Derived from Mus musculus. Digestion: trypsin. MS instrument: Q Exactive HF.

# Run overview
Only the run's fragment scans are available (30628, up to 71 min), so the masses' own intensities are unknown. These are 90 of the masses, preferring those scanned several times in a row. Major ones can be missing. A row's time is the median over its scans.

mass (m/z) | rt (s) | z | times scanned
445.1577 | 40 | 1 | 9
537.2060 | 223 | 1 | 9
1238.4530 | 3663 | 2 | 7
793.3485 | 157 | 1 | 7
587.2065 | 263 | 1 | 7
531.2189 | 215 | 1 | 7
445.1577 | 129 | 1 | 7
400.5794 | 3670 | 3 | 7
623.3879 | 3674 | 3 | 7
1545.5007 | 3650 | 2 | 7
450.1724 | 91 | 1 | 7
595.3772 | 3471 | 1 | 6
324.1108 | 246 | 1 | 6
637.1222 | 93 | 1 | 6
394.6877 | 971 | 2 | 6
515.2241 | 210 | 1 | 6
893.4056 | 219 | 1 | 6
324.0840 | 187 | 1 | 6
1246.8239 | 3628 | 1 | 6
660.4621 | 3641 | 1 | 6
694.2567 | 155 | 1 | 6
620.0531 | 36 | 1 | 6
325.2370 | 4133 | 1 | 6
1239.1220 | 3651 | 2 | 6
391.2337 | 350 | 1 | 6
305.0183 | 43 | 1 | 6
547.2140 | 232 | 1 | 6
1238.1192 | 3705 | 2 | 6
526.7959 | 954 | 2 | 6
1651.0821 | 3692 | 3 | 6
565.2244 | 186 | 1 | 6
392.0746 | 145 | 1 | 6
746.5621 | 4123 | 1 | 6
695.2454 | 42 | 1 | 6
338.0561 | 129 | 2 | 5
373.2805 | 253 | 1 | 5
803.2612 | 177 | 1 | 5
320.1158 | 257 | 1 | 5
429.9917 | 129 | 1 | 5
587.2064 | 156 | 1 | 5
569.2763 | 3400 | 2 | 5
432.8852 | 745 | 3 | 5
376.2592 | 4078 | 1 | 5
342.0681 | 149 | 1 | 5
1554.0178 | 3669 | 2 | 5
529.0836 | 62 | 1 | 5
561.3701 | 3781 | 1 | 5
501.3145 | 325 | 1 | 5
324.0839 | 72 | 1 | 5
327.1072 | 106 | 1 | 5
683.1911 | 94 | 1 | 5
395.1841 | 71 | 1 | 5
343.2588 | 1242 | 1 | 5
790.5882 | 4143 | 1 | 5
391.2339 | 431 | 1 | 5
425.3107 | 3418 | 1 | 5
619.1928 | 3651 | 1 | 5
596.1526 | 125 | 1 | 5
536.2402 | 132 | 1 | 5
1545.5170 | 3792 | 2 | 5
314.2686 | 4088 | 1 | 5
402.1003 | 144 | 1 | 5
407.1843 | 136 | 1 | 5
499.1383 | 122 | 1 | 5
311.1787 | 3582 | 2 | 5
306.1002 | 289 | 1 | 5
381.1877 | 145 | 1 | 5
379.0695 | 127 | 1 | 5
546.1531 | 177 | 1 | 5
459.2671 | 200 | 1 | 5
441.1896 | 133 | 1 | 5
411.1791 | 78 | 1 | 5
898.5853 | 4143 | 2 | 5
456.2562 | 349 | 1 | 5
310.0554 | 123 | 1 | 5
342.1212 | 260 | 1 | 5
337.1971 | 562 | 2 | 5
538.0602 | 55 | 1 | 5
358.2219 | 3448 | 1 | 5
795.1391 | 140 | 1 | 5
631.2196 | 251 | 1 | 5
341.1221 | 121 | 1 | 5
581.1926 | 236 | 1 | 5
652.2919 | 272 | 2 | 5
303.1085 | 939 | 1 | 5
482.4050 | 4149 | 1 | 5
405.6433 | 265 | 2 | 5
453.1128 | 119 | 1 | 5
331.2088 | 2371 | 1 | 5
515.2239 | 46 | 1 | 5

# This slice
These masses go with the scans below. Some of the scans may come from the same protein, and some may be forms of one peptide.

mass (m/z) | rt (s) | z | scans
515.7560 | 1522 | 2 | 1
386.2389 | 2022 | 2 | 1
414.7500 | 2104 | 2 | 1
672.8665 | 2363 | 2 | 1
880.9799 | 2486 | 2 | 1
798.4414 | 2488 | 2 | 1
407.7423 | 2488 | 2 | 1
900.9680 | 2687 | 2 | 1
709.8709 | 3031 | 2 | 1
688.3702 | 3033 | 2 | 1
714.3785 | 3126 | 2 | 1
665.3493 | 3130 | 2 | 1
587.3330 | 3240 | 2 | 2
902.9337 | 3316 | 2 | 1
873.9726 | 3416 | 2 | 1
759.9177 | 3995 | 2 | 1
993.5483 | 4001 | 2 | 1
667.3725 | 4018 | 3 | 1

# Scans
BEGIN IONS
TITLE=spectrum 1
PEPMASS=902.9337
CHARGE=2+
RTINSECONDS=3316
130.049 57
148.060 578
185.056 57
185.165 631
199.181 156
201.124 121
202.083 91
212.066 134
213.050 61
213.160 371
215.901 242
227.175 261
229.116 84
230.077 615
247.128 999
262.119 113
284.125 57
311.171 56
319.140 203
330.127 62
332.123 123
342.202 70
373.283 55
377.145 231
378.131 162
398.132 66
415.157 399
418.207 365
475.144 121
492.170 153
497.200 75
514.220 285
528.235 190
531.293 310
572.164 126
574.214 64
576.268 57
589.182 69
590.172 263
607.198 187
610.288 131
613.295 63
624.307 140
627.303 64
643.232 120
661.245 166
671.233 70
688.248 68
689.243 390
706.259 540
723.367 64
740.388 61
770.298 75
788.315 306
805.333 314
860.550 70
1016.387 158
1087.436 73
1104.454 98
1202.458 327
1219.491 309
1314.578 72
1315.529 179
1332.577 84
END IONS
ID: DNFDDVVNNADIILVE
Probability correct: 0.99
Other possibilities: -
From: Protein disulfide-isomerase A4 (Pdia4, P08003)
Annotation:
130.049 y1-H2O
148.060 y1
185.165 internal LV-CO
199.181 internal II-CO
202.083 a2
212.066 b2-H2O
213.050 b2-NH3
213.160 internal LV
227.175 internal II
229.116 y2-H2O
230.077 b2
247.128 y2
262.119 internal NF
330.127 internal DDV
342.202 y3-H2O
377.145 b3
378.131 internal FDD
415.157 internal NNAD
475.144 b4-NH3
492.170 b4
589.182 b5-H2O
590.172 b5-NH3
607.198 b5
688.248 b6-H2O
689.243 b6-NH3
706.259 b6
788.315 b7-NH3
805.333 b7
1016.387 b9-NH3
1087.436 b10-NH3
1104.454 b10
1202.458 b11-NH3
1219.491 b11
1314.578 b12-H2O
1315.529 b12-NH3
1332.577 b12

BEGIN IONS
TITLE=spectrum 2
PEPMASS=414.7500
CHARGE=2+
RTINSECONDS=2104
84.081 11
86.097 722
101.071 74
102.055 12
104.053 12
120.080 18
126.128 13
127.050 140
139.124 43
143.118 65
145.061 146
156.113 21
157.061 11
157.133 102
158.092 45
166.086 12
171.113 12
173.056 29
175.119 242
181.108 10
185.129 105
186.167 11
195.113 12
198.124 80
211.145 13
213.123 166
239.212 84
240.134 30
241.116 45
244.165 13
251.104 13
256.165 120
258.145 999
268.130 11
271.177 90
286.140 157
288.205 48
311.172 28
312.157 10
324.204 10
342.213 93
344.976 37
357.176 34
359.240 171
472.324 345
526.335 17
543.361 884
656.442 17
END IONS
ID: (cam)-DLALAIR
Probability correct: 0.85
Other possibilities: -
From: Macrophage-capping protein (Capg, Q99LB4)
Annotation:
86.097 L/I immonium
145.061 a1
157.133 internal LA-CO
158.092 y1-NH3
173.056 b1
175.119 y1
185.129 internal LA
256.165 internal ALA
258.145 a2
268.130 b2-H2O
271.177 y2-NH3
286.140 b2
288.205 y2
342.213 y3-NH3
357.176 b3
359.240 y3
472.324 y4
526.335 y5-NH3
543.361 y5
656.442 y6

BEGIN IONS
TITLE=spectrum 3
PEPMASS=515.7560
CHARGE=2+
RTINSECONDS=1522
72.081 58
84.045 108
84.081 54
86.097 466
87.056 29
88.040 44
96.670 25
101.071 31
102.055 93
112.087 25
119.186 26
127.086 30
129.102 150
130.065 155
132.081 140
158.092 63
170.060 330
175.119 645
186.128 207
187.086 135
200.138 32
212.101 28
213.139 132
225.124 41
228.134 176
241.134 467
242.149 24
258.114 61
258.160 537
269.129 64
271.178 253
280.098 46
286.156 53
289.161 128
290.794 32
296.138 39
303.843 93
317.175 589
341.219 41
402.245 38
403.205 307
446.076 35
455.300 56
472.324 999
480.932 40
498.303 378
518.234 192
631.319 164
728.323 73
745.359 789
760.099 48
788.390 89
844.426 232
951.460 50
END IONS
ID: WVNLDNNR
Probability correct: 0.99
Other possibilities: -
From: Prolargin (Prelp, Q9JK53)
Annotation:
72.081 V immonium
86.097 L/I immonium
87.056 N immonium
88.040 D immonium
112.087 R-NH3 immonium
158.092 y1-NH3
175.119 y1
200.138 internal NL-CO
228.134 internal NL
258.160 a2
286.156 b2
289.161 y2
403.205 y3
518.234 y4
631.319 y5
745.359 y6
844.426 y7

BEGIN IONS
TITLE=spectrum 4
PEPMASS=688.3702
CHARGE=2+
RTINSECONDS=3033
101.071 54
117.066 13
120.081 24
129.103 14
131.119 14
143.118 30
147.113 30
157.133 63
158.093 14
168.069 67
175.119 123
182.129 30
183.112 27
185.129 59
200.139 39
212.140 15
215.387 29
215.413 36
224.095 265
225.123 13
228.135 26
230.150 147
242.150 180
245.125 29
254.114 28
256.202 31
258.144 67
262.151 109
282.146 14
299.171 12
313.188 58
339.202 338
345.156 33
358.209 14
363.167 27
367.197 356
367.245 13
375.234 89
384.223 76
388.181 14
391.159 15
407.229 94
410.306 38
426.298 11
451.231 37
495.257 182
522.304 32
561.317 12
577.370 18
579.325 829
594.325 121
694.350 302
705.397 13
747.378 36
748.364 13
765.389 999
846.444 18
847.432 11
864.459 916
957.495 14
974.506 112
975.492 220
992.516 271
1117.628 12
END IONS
ID: QAALQVADGFISR
Probability correct: 0.99
Other possibilities: -
From: Macrophage-capping protein (Capg, Q99LB4)
Annotation:
101.071 a1
120.081 F immonium
157.133 internal AL-CO
158.093 y1-NH3
175.119 y1
185.129 internal AL
200.139 internal QV-CO
228.135 internal QV
242.150 internal LQ
245.125 y2-NH3
254.114 b3-NH3
262.151 y2
299.171 internal QVA
313.188 internal ALQ
358.209 y3-NH3
367.197 b4-NH3
375.234 y3
384.223 b4
391.159 internal ADGF
495.257 b5-NH3
522.304 y4
561.317 y5-H2O
579.325 y5
594.325 b6-NH3
694.350 y6
747.378 y7-H2O
748.364 y7-NH3
765.389 y7
846.444 y8-H2O
847.432 y8-NH3
864.459 y8
974.506 y9-H2O
975.492 y9-NH3
992.516 y9

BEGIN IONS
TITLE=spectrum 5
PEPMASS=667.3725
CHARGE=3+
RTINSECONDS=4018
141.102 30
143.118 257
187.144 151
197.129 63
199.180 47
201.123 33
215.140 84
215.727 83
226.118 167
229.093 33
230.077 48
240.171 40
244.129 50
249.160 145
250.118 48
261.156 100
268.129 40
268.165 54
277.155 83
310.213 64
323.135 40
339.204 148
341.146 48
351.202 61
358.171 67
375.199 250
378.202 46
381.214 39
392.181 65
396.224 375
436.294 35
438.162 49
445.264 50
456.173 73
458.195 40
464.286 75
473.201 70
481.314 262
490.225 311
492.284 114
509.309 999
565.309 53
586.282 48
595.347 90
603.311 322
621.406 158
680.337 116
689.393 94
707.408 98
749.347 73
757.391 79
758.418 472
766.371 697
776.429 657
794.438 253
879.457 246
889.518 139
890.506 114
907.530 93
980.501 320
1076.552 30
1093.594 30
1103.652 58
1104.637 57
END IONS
ID: (cam)-LPAGLPTSLLTLYLDNNK
Probability correct: 0.75
Other possibilities: -
From: Lumican (Lum, P51885), if the peptide is right
Annotation:
143.118 a1
187.144 internal LT-CO
197.129 internal LT-H2O
201.123 internal SL
215.140 internal LT
226.118 internal PAG
229.093 internal NN
230.077 internal DN
240.171 a2
244.129 y2-NH3
249.160 internal LY-CO
261.156 y2
268.165 b2
277.155 internal LY
339.204 b3
358.171 y3-NH3
375.199 y3
378.202 internal TLY
392.181 internal YLD
396.224 b4
473.201 y4-NH3
481.314 a5
490.225 y4
509.309 b5
586.282 y5-NH3
603.311 y5
689.393 b7-H2O
707.408 b7
749.347 y6-NH3
766.371 y6
776.429 b8-H2O
794.438 b8
879.457 y7
889.518 b9-H2O
907.530 b9
980.501 y8
1076.552 y9-NH3
1093.594 y9
1103.652 b11-H2O

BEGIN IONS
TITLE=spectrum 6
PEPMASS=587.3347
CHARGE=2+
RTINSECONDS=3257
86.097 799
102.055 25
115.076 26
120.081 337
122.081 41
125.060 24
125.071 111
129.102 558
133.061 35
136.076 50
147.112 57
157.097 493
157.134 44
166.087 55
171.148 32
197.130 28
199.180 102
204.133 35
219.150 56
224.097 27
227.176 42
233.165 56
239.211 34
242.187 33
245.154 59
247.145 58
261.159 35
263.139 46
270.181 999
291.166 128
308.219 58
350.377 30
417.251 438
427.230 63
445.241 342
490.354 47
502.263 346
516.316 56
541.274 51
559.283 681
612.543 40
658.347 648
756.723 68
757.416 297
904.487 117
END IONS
ID: (carb)-IIFVVGGPGSGK
Probability correct: 0.90
Other possibilities: -
From: Adenylate kinase isoenzyme 1 (Ak1, Q9R0Y5)
Annotation:
86.097 L/I immonium
120.081 F immonium
129.102 a1
147.112 y1
157.097 b1
204.133 y2
219.150 internal FV-CO
233.165 internal IF-CO
242.187 a2
247.145 internal FV
261.159 internal IF
270.181 b2
291.166 y3
417.251 b3
427.230 y5-H2O
445.241 y5
502.263 y6
516.316 b4
541.274 y7-H2O
559.283 y7
658.347 y8
757.416 y9
904.487 y10

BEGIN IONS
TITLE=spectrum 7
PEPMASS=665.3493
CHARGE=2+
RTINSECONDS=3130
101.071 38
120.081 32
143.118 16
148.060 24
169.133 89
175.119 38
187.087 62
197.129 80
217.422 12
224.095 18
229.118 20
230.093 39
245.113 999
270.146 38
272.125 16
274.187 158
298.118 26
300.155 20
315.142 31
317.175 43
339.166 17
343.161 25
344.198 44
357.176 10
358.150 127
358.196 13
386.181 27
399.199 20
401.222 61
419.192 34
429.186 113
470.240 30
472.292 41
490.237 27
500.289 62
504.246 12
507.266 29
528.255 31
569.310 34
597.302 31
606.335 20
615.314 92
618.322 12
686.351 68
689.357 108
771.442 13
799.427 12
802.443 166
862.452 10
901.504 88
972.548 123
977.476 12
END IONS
ID: (carb)-WQAVLAQTDVR
Probability correct: 0.90
Other possibilities: -
From: Plectin (Plec, Q9QXS1)
Annotation:
101.071 Q immonium
175.119 y1
230.093 b1
274.187 y2
358.150 b2
429.186 b3
528.255 b4
618.322 y5
689.357 y6
802.443 y7
901.504 y8
972.548 y9

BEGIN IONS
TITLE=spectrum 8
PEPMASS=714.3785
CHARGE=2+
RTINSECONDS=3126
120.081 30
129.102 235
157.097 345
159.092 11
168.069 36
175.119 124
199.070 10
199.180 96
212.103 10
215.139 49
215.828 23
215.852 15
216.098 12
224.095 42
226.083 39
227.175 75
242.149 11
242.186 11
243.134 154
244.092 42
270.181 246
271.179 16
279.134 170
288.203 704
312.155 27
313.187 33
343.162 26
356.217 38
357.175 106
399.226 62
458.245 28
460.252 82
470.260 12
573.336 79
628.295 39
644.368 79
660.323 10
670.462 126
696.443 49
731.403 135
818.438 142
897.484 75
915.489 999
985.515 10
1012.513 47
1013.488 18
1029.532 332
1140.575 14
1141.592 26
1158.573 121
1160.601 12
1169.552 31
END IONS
ID: (carb)-LLENPSSALGDIR
Probability correct: 0.85
Other possibilities: -
From: Cartilage intermediate layer protein 2 (Cilp2, D3Z7H8)
Annotation:
129.102 a1
157.097 b1
175.119 y1
212.103 internal NP
215.139 internal LE-CO
216.098 internal EN-CO
226.083 internal EN-H2O
242.149 internal ALG
242.186 a2
243.134 internal LE
244.092 internal EN
270.181 b2
271.179 y2-NH3
288.203 y2
343.162 internal PSSA
357.175 internal LEN
399.226 b3
458.245 y9++
460.252 y4
573.336 y5
644.368 y6
731.403 y7
818.438 y8
897.484 y9-H2O
915.489 y9
1012.513 y10-NH3
1029.532 y10
1158.573 y11

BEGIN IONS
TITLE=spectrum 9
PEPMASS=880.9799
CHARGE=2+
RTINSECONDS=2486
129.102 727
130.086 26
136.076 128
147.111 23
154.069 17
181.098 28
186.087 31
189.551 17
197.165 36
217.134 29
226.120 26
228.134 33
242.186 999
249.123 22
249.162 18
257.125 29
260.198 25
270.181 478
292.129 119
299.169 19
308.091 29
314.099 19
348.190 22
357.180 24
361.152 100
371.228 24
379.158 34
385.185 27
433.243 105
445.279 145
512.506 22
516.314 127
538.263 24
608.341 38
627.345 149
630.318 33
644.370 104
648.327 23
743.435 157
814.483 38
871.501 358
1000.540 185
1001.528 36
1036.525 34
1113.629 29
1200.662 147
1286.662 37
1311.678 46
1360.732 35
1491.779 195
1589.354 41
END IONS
ID: (cam)-VIYQSLEGAVQAGQLK
Probability correct: 0.60
Other possibilities: -
From: Plectin (Plec, Q9QXS1), if the peptide is right
Annotation:
129.102 a1
130.086 y1-NH3
136.076 Y immonium
147.111 y1
186.087 internal GQ
228.134 internal VQ
242.186 a2
257.125 internal QAG
260.198 y2
270.181 b2
292.129 internal YQ
299.169 internal AVQ
361.152 internal YQS-H2O
371.228 y3-NH3
379.158 internal YQS
385.185 internal QAGQ
433.243 b3
445.279 y4
516.314 y5
627.345 y6-NH3
630.318 b5-H2O
644.370 y6
648.327 b5
743.435 y7
814.483 y8
871.501 y9
1000.540 y10
1113.629 y11
1200.662 y12
1311.678 y13-NH3
1491.779 y14

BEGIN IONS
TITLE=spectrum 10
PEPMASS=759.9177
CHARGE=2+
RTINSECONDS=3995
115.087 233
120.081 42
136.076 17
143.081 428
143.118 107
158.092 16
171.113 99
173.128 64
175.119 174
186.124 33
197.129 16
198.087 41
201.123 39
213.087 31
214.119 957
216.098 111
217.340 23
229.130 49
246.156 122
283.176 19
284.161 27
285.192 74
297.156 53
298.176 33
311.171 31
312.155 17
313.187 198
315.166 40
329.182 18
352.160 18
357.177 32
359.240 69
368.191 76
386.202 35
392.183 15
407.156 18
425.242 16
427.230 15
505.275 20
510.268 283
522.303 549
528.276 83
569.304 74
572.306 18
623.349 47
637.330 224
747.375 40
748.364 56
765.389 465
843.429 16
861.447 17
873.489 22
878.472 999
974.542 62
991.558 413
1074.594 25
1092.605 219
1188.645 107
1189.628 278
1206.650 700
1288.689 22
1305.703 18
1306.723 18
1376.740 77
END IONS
ID: (carb)-VAVNTLLQDYLAR
Probability correct: 0.90
Other possibilities: -
From: Cartilage intermediate layer protein 2 (Cilp2, D3Z7H8)
Annotation:
115.087 a1
136.076 Y immonium
143.081 b1
143.118 internal AV-CO
158.092 y1-NH3
171.113 internal AV
175.119 y1
186.124 a2
198.087 internal NT-H2O
214.119 b2
216.098 internal NT
229.130 y2-NH3
246.156 y2
285.192 a3
297.156 internal VNT-H2O
311.171 internal NTL-H2O
313.187 b3
315.166 internal VNT
329.182 internal NTL
357.177 internal LQD
359.240 y3
386.202 internal AVNT
392.183 internal DYL
407.156 internal QDY
427.230 b4
505.275 y4-NH3
510.268 b5-H2O
522.303 y4
528.276 b5
623.349 b6-H2O
637.330 y5
747.375 y6-H2O
748.364 y6-NH3
765.389 y6
861.447 y7-NH3
878.472 y7
991.558 y8
1074.594 y9-H2O
1092.605 y9
1188.645 y10-H2O
1189.628 y10-NH3
1206.650 y10
1288.689 y11-NH3

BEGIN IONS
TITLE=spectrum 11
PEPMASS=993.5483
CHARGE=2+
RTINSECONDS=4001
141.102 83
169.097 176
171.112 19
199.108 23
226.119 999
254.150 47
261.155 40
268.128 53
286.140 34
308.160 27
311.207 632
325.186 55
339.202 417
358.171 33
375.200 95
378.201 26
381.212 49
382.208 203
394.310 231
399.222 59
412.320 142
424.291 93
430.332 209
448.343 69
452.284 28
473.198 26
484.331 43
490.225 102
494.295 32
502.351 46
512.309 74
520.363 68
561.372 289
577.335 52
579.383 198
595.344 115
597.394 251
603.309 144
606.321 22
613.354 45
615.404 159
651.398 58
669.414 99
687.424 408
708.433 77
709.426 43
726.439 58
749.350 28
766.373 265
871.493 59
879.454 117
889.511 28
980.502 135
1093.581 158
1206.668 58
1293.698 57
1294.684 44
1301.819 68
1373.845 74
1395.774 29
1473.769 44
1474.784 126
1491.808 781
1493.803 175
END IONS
ID: (carb)-LPAGLPTSLLTLYLDNNK
Probability correct: 0.90
Other possibilities: -
From: Lumican (Lum, P51885)
Annotation:
226.119 internal PAG
254.150 b2
261.155 y2
268.128 internal PTS-H2O
286.140 internal PTS
325.186 b3
339.202 internal PAGL
358.171 y3-NH3
375.200 y3
378.201 internal TLY
382.208 b4
399.222 internal LPTS
473.198 y4-NH3
490.225 y4
512.309 internal PTSLL
603.309 y5
613.354 internal PTSLLT
749.350 y6-NH3
766.373 y6
879.454 y7
980.502 y8
1093.581 y9
1206.668 y10
1293.698 y11
1474.784 y13-NH3
1491.808 y13

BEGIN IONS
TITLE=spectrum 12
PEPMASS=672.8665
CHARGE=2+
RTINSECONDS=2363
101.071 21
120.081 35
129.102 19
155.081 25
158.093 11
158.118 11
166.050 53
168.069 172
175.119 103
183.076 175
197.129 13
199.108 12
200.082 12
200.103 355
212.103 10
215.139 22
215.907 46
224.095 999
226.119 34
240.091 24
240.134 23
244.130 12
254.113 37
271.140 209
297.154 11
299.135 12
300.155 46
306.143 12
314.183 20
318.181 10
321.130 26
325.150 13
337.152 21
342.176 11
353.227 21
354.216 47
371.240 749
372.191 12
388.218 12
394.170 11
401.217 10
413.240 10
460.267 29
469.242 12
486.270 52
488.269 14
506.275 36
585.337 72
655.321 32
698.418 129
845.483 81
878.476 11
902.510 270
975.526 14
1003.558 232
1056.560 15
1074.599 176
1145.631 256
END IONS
ID: AQAATGFLVDPVR
Probability correct: 0.99
Other possibilities: -
From: Plectin (Plec, Q9QXS1)
Annotation:
101.071 Q immonium
120.081 F immonium
158.093 y1-NH3
175.119 y1
183.076 b2-NH3
197.129 internal PV
200.103 b2
226.119 internal AAT-H2O
244.130 internal AAT
254.113 b3-NH3
271.140 b3
306.143 internal TGF
314.183 a4
318.181 internal GFL
325.150 b4-NH3
342.176 b4
353.227 y3-H2O
354.216 y3-NH3
371.240 y3
469.242 y4-NH3
486.270 y4
585.337 y5
698.418 y6
845.483 y7
902.510 y8
1003.558 y9
1074.599 y10
1145.631 y11

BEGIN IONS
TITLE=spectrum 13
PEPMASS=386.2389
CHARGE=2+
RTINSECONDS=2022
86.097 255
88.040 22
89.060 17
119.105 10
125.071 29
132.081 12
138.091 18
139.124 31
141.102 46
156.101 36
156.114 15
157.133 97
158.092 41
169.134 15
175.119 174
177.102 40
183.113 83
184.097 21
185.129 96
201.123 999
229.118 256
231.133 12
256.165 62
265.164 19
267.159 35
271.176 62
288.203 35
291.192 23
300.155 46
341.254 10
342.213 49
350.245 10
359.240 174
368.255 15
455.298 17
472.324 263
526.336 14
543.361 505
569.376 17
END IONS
Against scan 2, this peptide measures about 57.02 Da lighter. Recurring here: scan 2's y1, y2, y3, y4 and y5. Shifted by that mass: scan 2's b2 to 229.118, b3 to 300.155.
ID: DLALAIR
Probability correct: 0.95
Other possibilities: -
From: Macrophage-capping protein (Capg, Q99LB4)
Annotation:
86.097 L/I immonium
88.040 a1
157.133 internal LA-CO
158.092 y1-NH3
175.119 y1
185.129 internal LA
201.123 a2
229.118 b2
256.165 internal ALA
271.176 y2-NH3
288.203 y2
300.155 b3
342.213 y3-NH3
359.240 y3
455.298 y4-NH3
472.324 y4
526.336 y5-NH3
543.361 y5

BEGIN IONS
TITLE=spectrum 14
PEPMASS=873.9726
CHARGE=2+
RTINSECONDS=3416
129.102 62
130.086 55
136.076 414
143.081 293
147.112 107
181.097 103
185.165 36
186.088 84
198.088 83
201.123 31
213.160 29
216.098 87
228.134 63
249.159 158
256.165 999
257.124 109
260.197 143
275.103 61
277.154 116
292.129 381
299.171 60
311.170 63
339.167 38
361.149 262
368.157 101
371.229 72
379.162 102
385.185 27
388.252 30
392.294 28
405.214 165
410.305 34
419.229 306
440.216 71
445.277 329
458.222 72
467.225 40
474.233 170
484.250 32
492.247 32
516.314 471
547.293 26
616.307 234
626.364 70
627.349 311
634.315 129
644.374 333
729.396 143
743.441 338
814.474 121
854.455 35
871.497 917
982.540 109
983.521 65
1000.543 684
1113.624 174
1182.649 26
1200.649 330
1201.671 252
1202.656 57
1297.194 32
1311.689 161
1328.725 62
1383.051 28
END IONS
ID: (carb)-VIYQSLEGAVQAGQLK
Probability correct: 0.90
Other possibilities: -
From: Plectin (Plec, Q9QXS1)
Annotation:
129.102 y1-H2O
130.086 y1-NH3
136.076 Y immonium
143.081 b1
147.112 y1
186.088 internal GQ
198.088 internal QS-H2O
201.123 internal SL
216.098 internal QS
228.134 internal VQ
249.159 internal IY-CO
256.165 b2
257.124 internal QAG
260.197 y2
277.154 internal IY
292.129 internal YQ
299.171 internal AVQ
361.149 internal YQS-H2O
371.229 y3-NH3
379.162 internal YQS
385.185 internal QAGQ
388.252 y3
405.214 internal IYQ
419.229 b3
445.277 y4
458.222 internal QSLE
492.247 internal IYQS
516.314 y5
547.293 b4
616.307 b5-H2O
627.349 y6-NH3
634.315 b5
644.374 y6
729.396 b6-H2O
743.441 y7
814.474 y8
871.497 y9
982.540 y10-H2O
983.521 y10-NH3
1000.543 y10
1113.624 y11
1182.649 y12-H2O
1200.649 y12
1311.689 y13-NH3
1328.725 y13

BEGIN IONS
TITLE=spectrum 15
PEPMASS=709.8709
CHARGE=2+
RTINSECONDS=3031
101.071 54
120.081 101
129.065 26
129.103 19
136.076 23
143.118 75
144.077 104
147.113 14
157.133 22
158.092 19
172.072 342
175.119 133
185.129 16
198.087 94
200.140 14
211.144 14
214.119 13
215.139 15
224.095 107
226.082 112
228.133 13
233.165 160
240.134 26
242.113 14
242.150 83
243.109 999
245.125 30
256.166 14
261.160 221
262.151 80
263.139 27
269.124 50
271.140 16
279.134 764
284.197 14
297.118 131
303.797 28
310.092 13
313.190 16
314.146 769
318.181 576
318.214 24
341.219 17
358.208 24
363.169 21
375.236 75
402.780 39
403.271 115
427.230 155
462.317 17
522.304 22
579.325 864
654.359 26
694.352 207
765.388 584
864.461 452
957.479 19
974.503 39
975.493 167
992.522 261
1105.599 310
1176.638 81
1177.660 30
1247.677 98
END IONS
Against scan 4, this peptide measures about 43.00 Da heavier. The peaks in common include that scan's y2, y3, y4, y5, y6, y7, y8 and y9. Shifted by that mass: that scan's b4 to 427.230.
ID: (carb)-QAALQVADGFISR
Probability correct: 0.90
Other possibilities: -
From: Macrophage-capping protein (Capg, Q99LB4)
Annotation:
101.071 Q immonium
120.081 F immonium
144.077 a1
157.133 internal AL-CO
158.092 y1-NH3
172.072 b1
175.119 y1
185.129 internal AL
200.140 internal QV-CO
226.082 b2-NH3
228.133 internal QV
233.165 internal FI-CO
242.150 internal LQ
243.109 b2
245.125 y2-NH3
256.166 internal AAL
261.160 internal FI
262.151 y2
297.118 b3-NH3
314.146 b3
318.181 internal GFI
341.219 internal LQV
358.208 y3-NH3
375.236 y3
427.230 b4
522.304 y4
579.325 y5
654.359 b6
694.352 y6
765.388 y7
864.461 y8
974.503 y9-H2O
975.493 y9-NH3
992.522 y9
1105.599 y10
1176.638 y11
1247.677 y12

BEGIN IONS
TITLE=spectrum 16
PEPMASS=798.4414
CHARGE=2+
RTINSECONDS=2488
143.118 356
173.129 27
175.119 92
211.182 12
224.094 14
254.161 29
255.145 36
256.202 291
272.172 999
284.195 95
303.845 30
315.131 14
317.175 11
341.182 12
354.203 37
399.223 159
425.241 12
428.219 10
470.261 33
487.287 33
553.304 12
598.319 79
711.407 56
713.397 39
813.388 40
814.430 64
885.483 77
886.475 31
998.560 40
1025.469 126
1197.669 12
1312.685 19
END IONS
ID: (cam)-LLDAQLATGGIVDPR
Probability correct: 0.75
Other possibilities: -
From: Plectin (Plec, Q9QXS1), if the peptide is right
Annotation:
143.118 a1
175.119 y1
254.161 y2-H2O
255.145 y2-NH3
256.202 a2
272.172 y2
284.195 b2
315.131 internal DAQ
399.223 b3
425.241 internal IVDP
470.261 b4
598.319 b5
711.407 b6
713.397 y7
814.430 y8
885.483 y9
998.560 y10
1197.669 y12
1312.685 y13

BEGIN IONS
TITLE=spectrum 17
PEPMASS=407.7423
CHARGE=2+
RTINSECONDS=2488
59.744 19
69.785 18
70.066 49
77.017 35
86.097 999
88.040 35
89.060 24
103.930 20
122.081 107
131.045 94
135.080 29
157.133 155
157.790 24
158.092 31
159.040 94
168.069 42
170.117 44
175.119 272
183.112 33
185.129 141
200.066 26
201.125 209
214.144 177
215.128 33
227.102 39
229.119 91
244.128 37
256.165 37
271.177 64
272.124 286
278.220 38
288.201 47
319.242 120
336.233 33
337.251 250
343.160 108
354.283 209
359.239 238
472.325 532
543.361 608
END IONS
Relative to scan 2, the neutral mass is about 14.02 Da lighter. Recurring here: scan 2's y1, y2, y3, y4 and y5. Moved by the same mass: that scan's b1 to 159.040, b2 to 272.124, b3 to 343.160.
ID: (carb)-DLALAIR
Probability correct: 0.85
Other possibilities: -
From: Macrophage-capping protein (Capg, Q99LB4)
Annotation:
86.097 L/I immonium
88.040 D immonium
131.045 a1
157.133 internal LA-CO
158.092 y1-NH3
159.040 b1
175.119 y1
185.129 internal LA
244.128 a2
256.165 internal ALA
271.177 y2-NH3
272.124 b2
288.201 y2
343.160 b3
359.239 y3
472.325 y4
543.361 y5

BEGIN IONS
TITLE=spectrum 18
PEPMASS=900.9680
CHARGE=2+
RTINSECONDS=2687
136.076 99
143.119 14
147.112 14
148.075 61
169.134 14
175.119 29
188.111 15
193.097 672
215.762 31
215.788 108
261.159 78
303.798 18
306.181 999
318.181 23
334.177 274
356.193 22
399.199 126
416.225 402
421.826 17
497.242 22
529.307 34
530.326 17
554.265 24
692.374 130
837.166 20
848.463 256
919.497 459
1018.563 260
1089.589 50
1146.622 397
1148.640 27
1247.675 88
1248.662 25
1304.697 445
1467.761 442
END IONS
ID: (cam)-YLYGTGAVAGVYLPGSR
Probability correct: 0.60
Other possibilities: -
From: Plectin (Plec, Q9QXS1), if the peptide is right
Annotation:
136.076 Y immonium
175.119 y1
193.097 a1
306.181 a2
334.177 b2
399.199 y4-NH3
416.225 y4
497.242 b3
529.307 y5
554.265 b4
692.374 y6
848.463 y8
919.497 y9
1018.563 y10
1146.622 y12
1247.675 y13
1304.697 y14
1467.761 y15

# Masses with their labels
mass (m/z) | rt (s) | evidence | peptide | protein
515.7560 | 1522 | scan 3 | WVNLDNNR | Prelp
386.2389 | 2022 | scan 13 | DLALAIR | Capg
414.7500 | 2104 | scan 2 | (cam)-DLALAIR | Capg
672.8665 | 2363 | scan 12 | AQAATGFLVDPVR | Plec
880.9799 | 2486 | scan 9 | (cam)-VIYQSLEGAVQAGQLK (uncertain) | Plec, if the peptide is right
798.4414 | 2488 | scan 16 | (cam)-LLDAQLATGGIVDPR (uncertain) | Plec, if the peptide is right
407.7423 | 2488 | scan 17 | (carb)-DLALAIR | Capg
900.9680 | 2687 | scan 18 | (cam)-YLYGTGAVAGVYLPGSR (uncertain) | Plec, if the peptide is right
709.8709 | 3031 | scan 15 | (carb)-QAALQVADGFISR | Capg
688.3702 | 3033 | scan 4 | QAALQVADGFISR | Capg
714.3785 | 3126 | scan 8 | (carb)-LLENPSSALGDIR | Cilp2
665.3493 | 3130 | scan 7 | (carb)-WQAVLAQTDVR | Plec
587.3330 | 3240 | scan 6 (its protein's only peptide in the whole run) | (carb)-IIFVVGGPGSGK | Ak1 (rests on one peptide)
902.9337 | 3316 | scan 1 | DNFDDVVNNADIILVE | Pdia4
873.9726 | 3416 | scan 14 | (carb)-VIYQSLEGAVQAGQLK | Plec
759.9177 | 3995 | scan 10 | (carb)-VAVNTLLQDYLAR | Cilp2
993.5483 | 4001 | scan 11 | (carb)-LPAGLPTSLLTLYLDNNK | Lum
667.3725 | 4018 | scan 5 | (cam)-LPAGLPTSLLTLYLDNNK (uncertain) | Lum, if the peptide is right

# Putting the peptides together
- Scans 2, 4, 13, 15 and 17: 2 peptides of Macrophage-capping protein (Capg, Q99LB4). These scans cover residues 193-199 and 308-320 of its 349 residues.
- Scans 7, 12 and 14: 3 peptides of Plectin (Plec, Q9QXS1). These scans cover residues 489-504, 1333-1343 and 3535-3547 of its 4691 residues. Scans 9, 16 and 18 may belong here too.
- Scans 8 and 10: 2 peptides of Cartilage intermediate layer protein 2 (Cilp2, D3Z7H8). These scans cover residues 1027-1039 and 1123-1135 of its 1162 residues.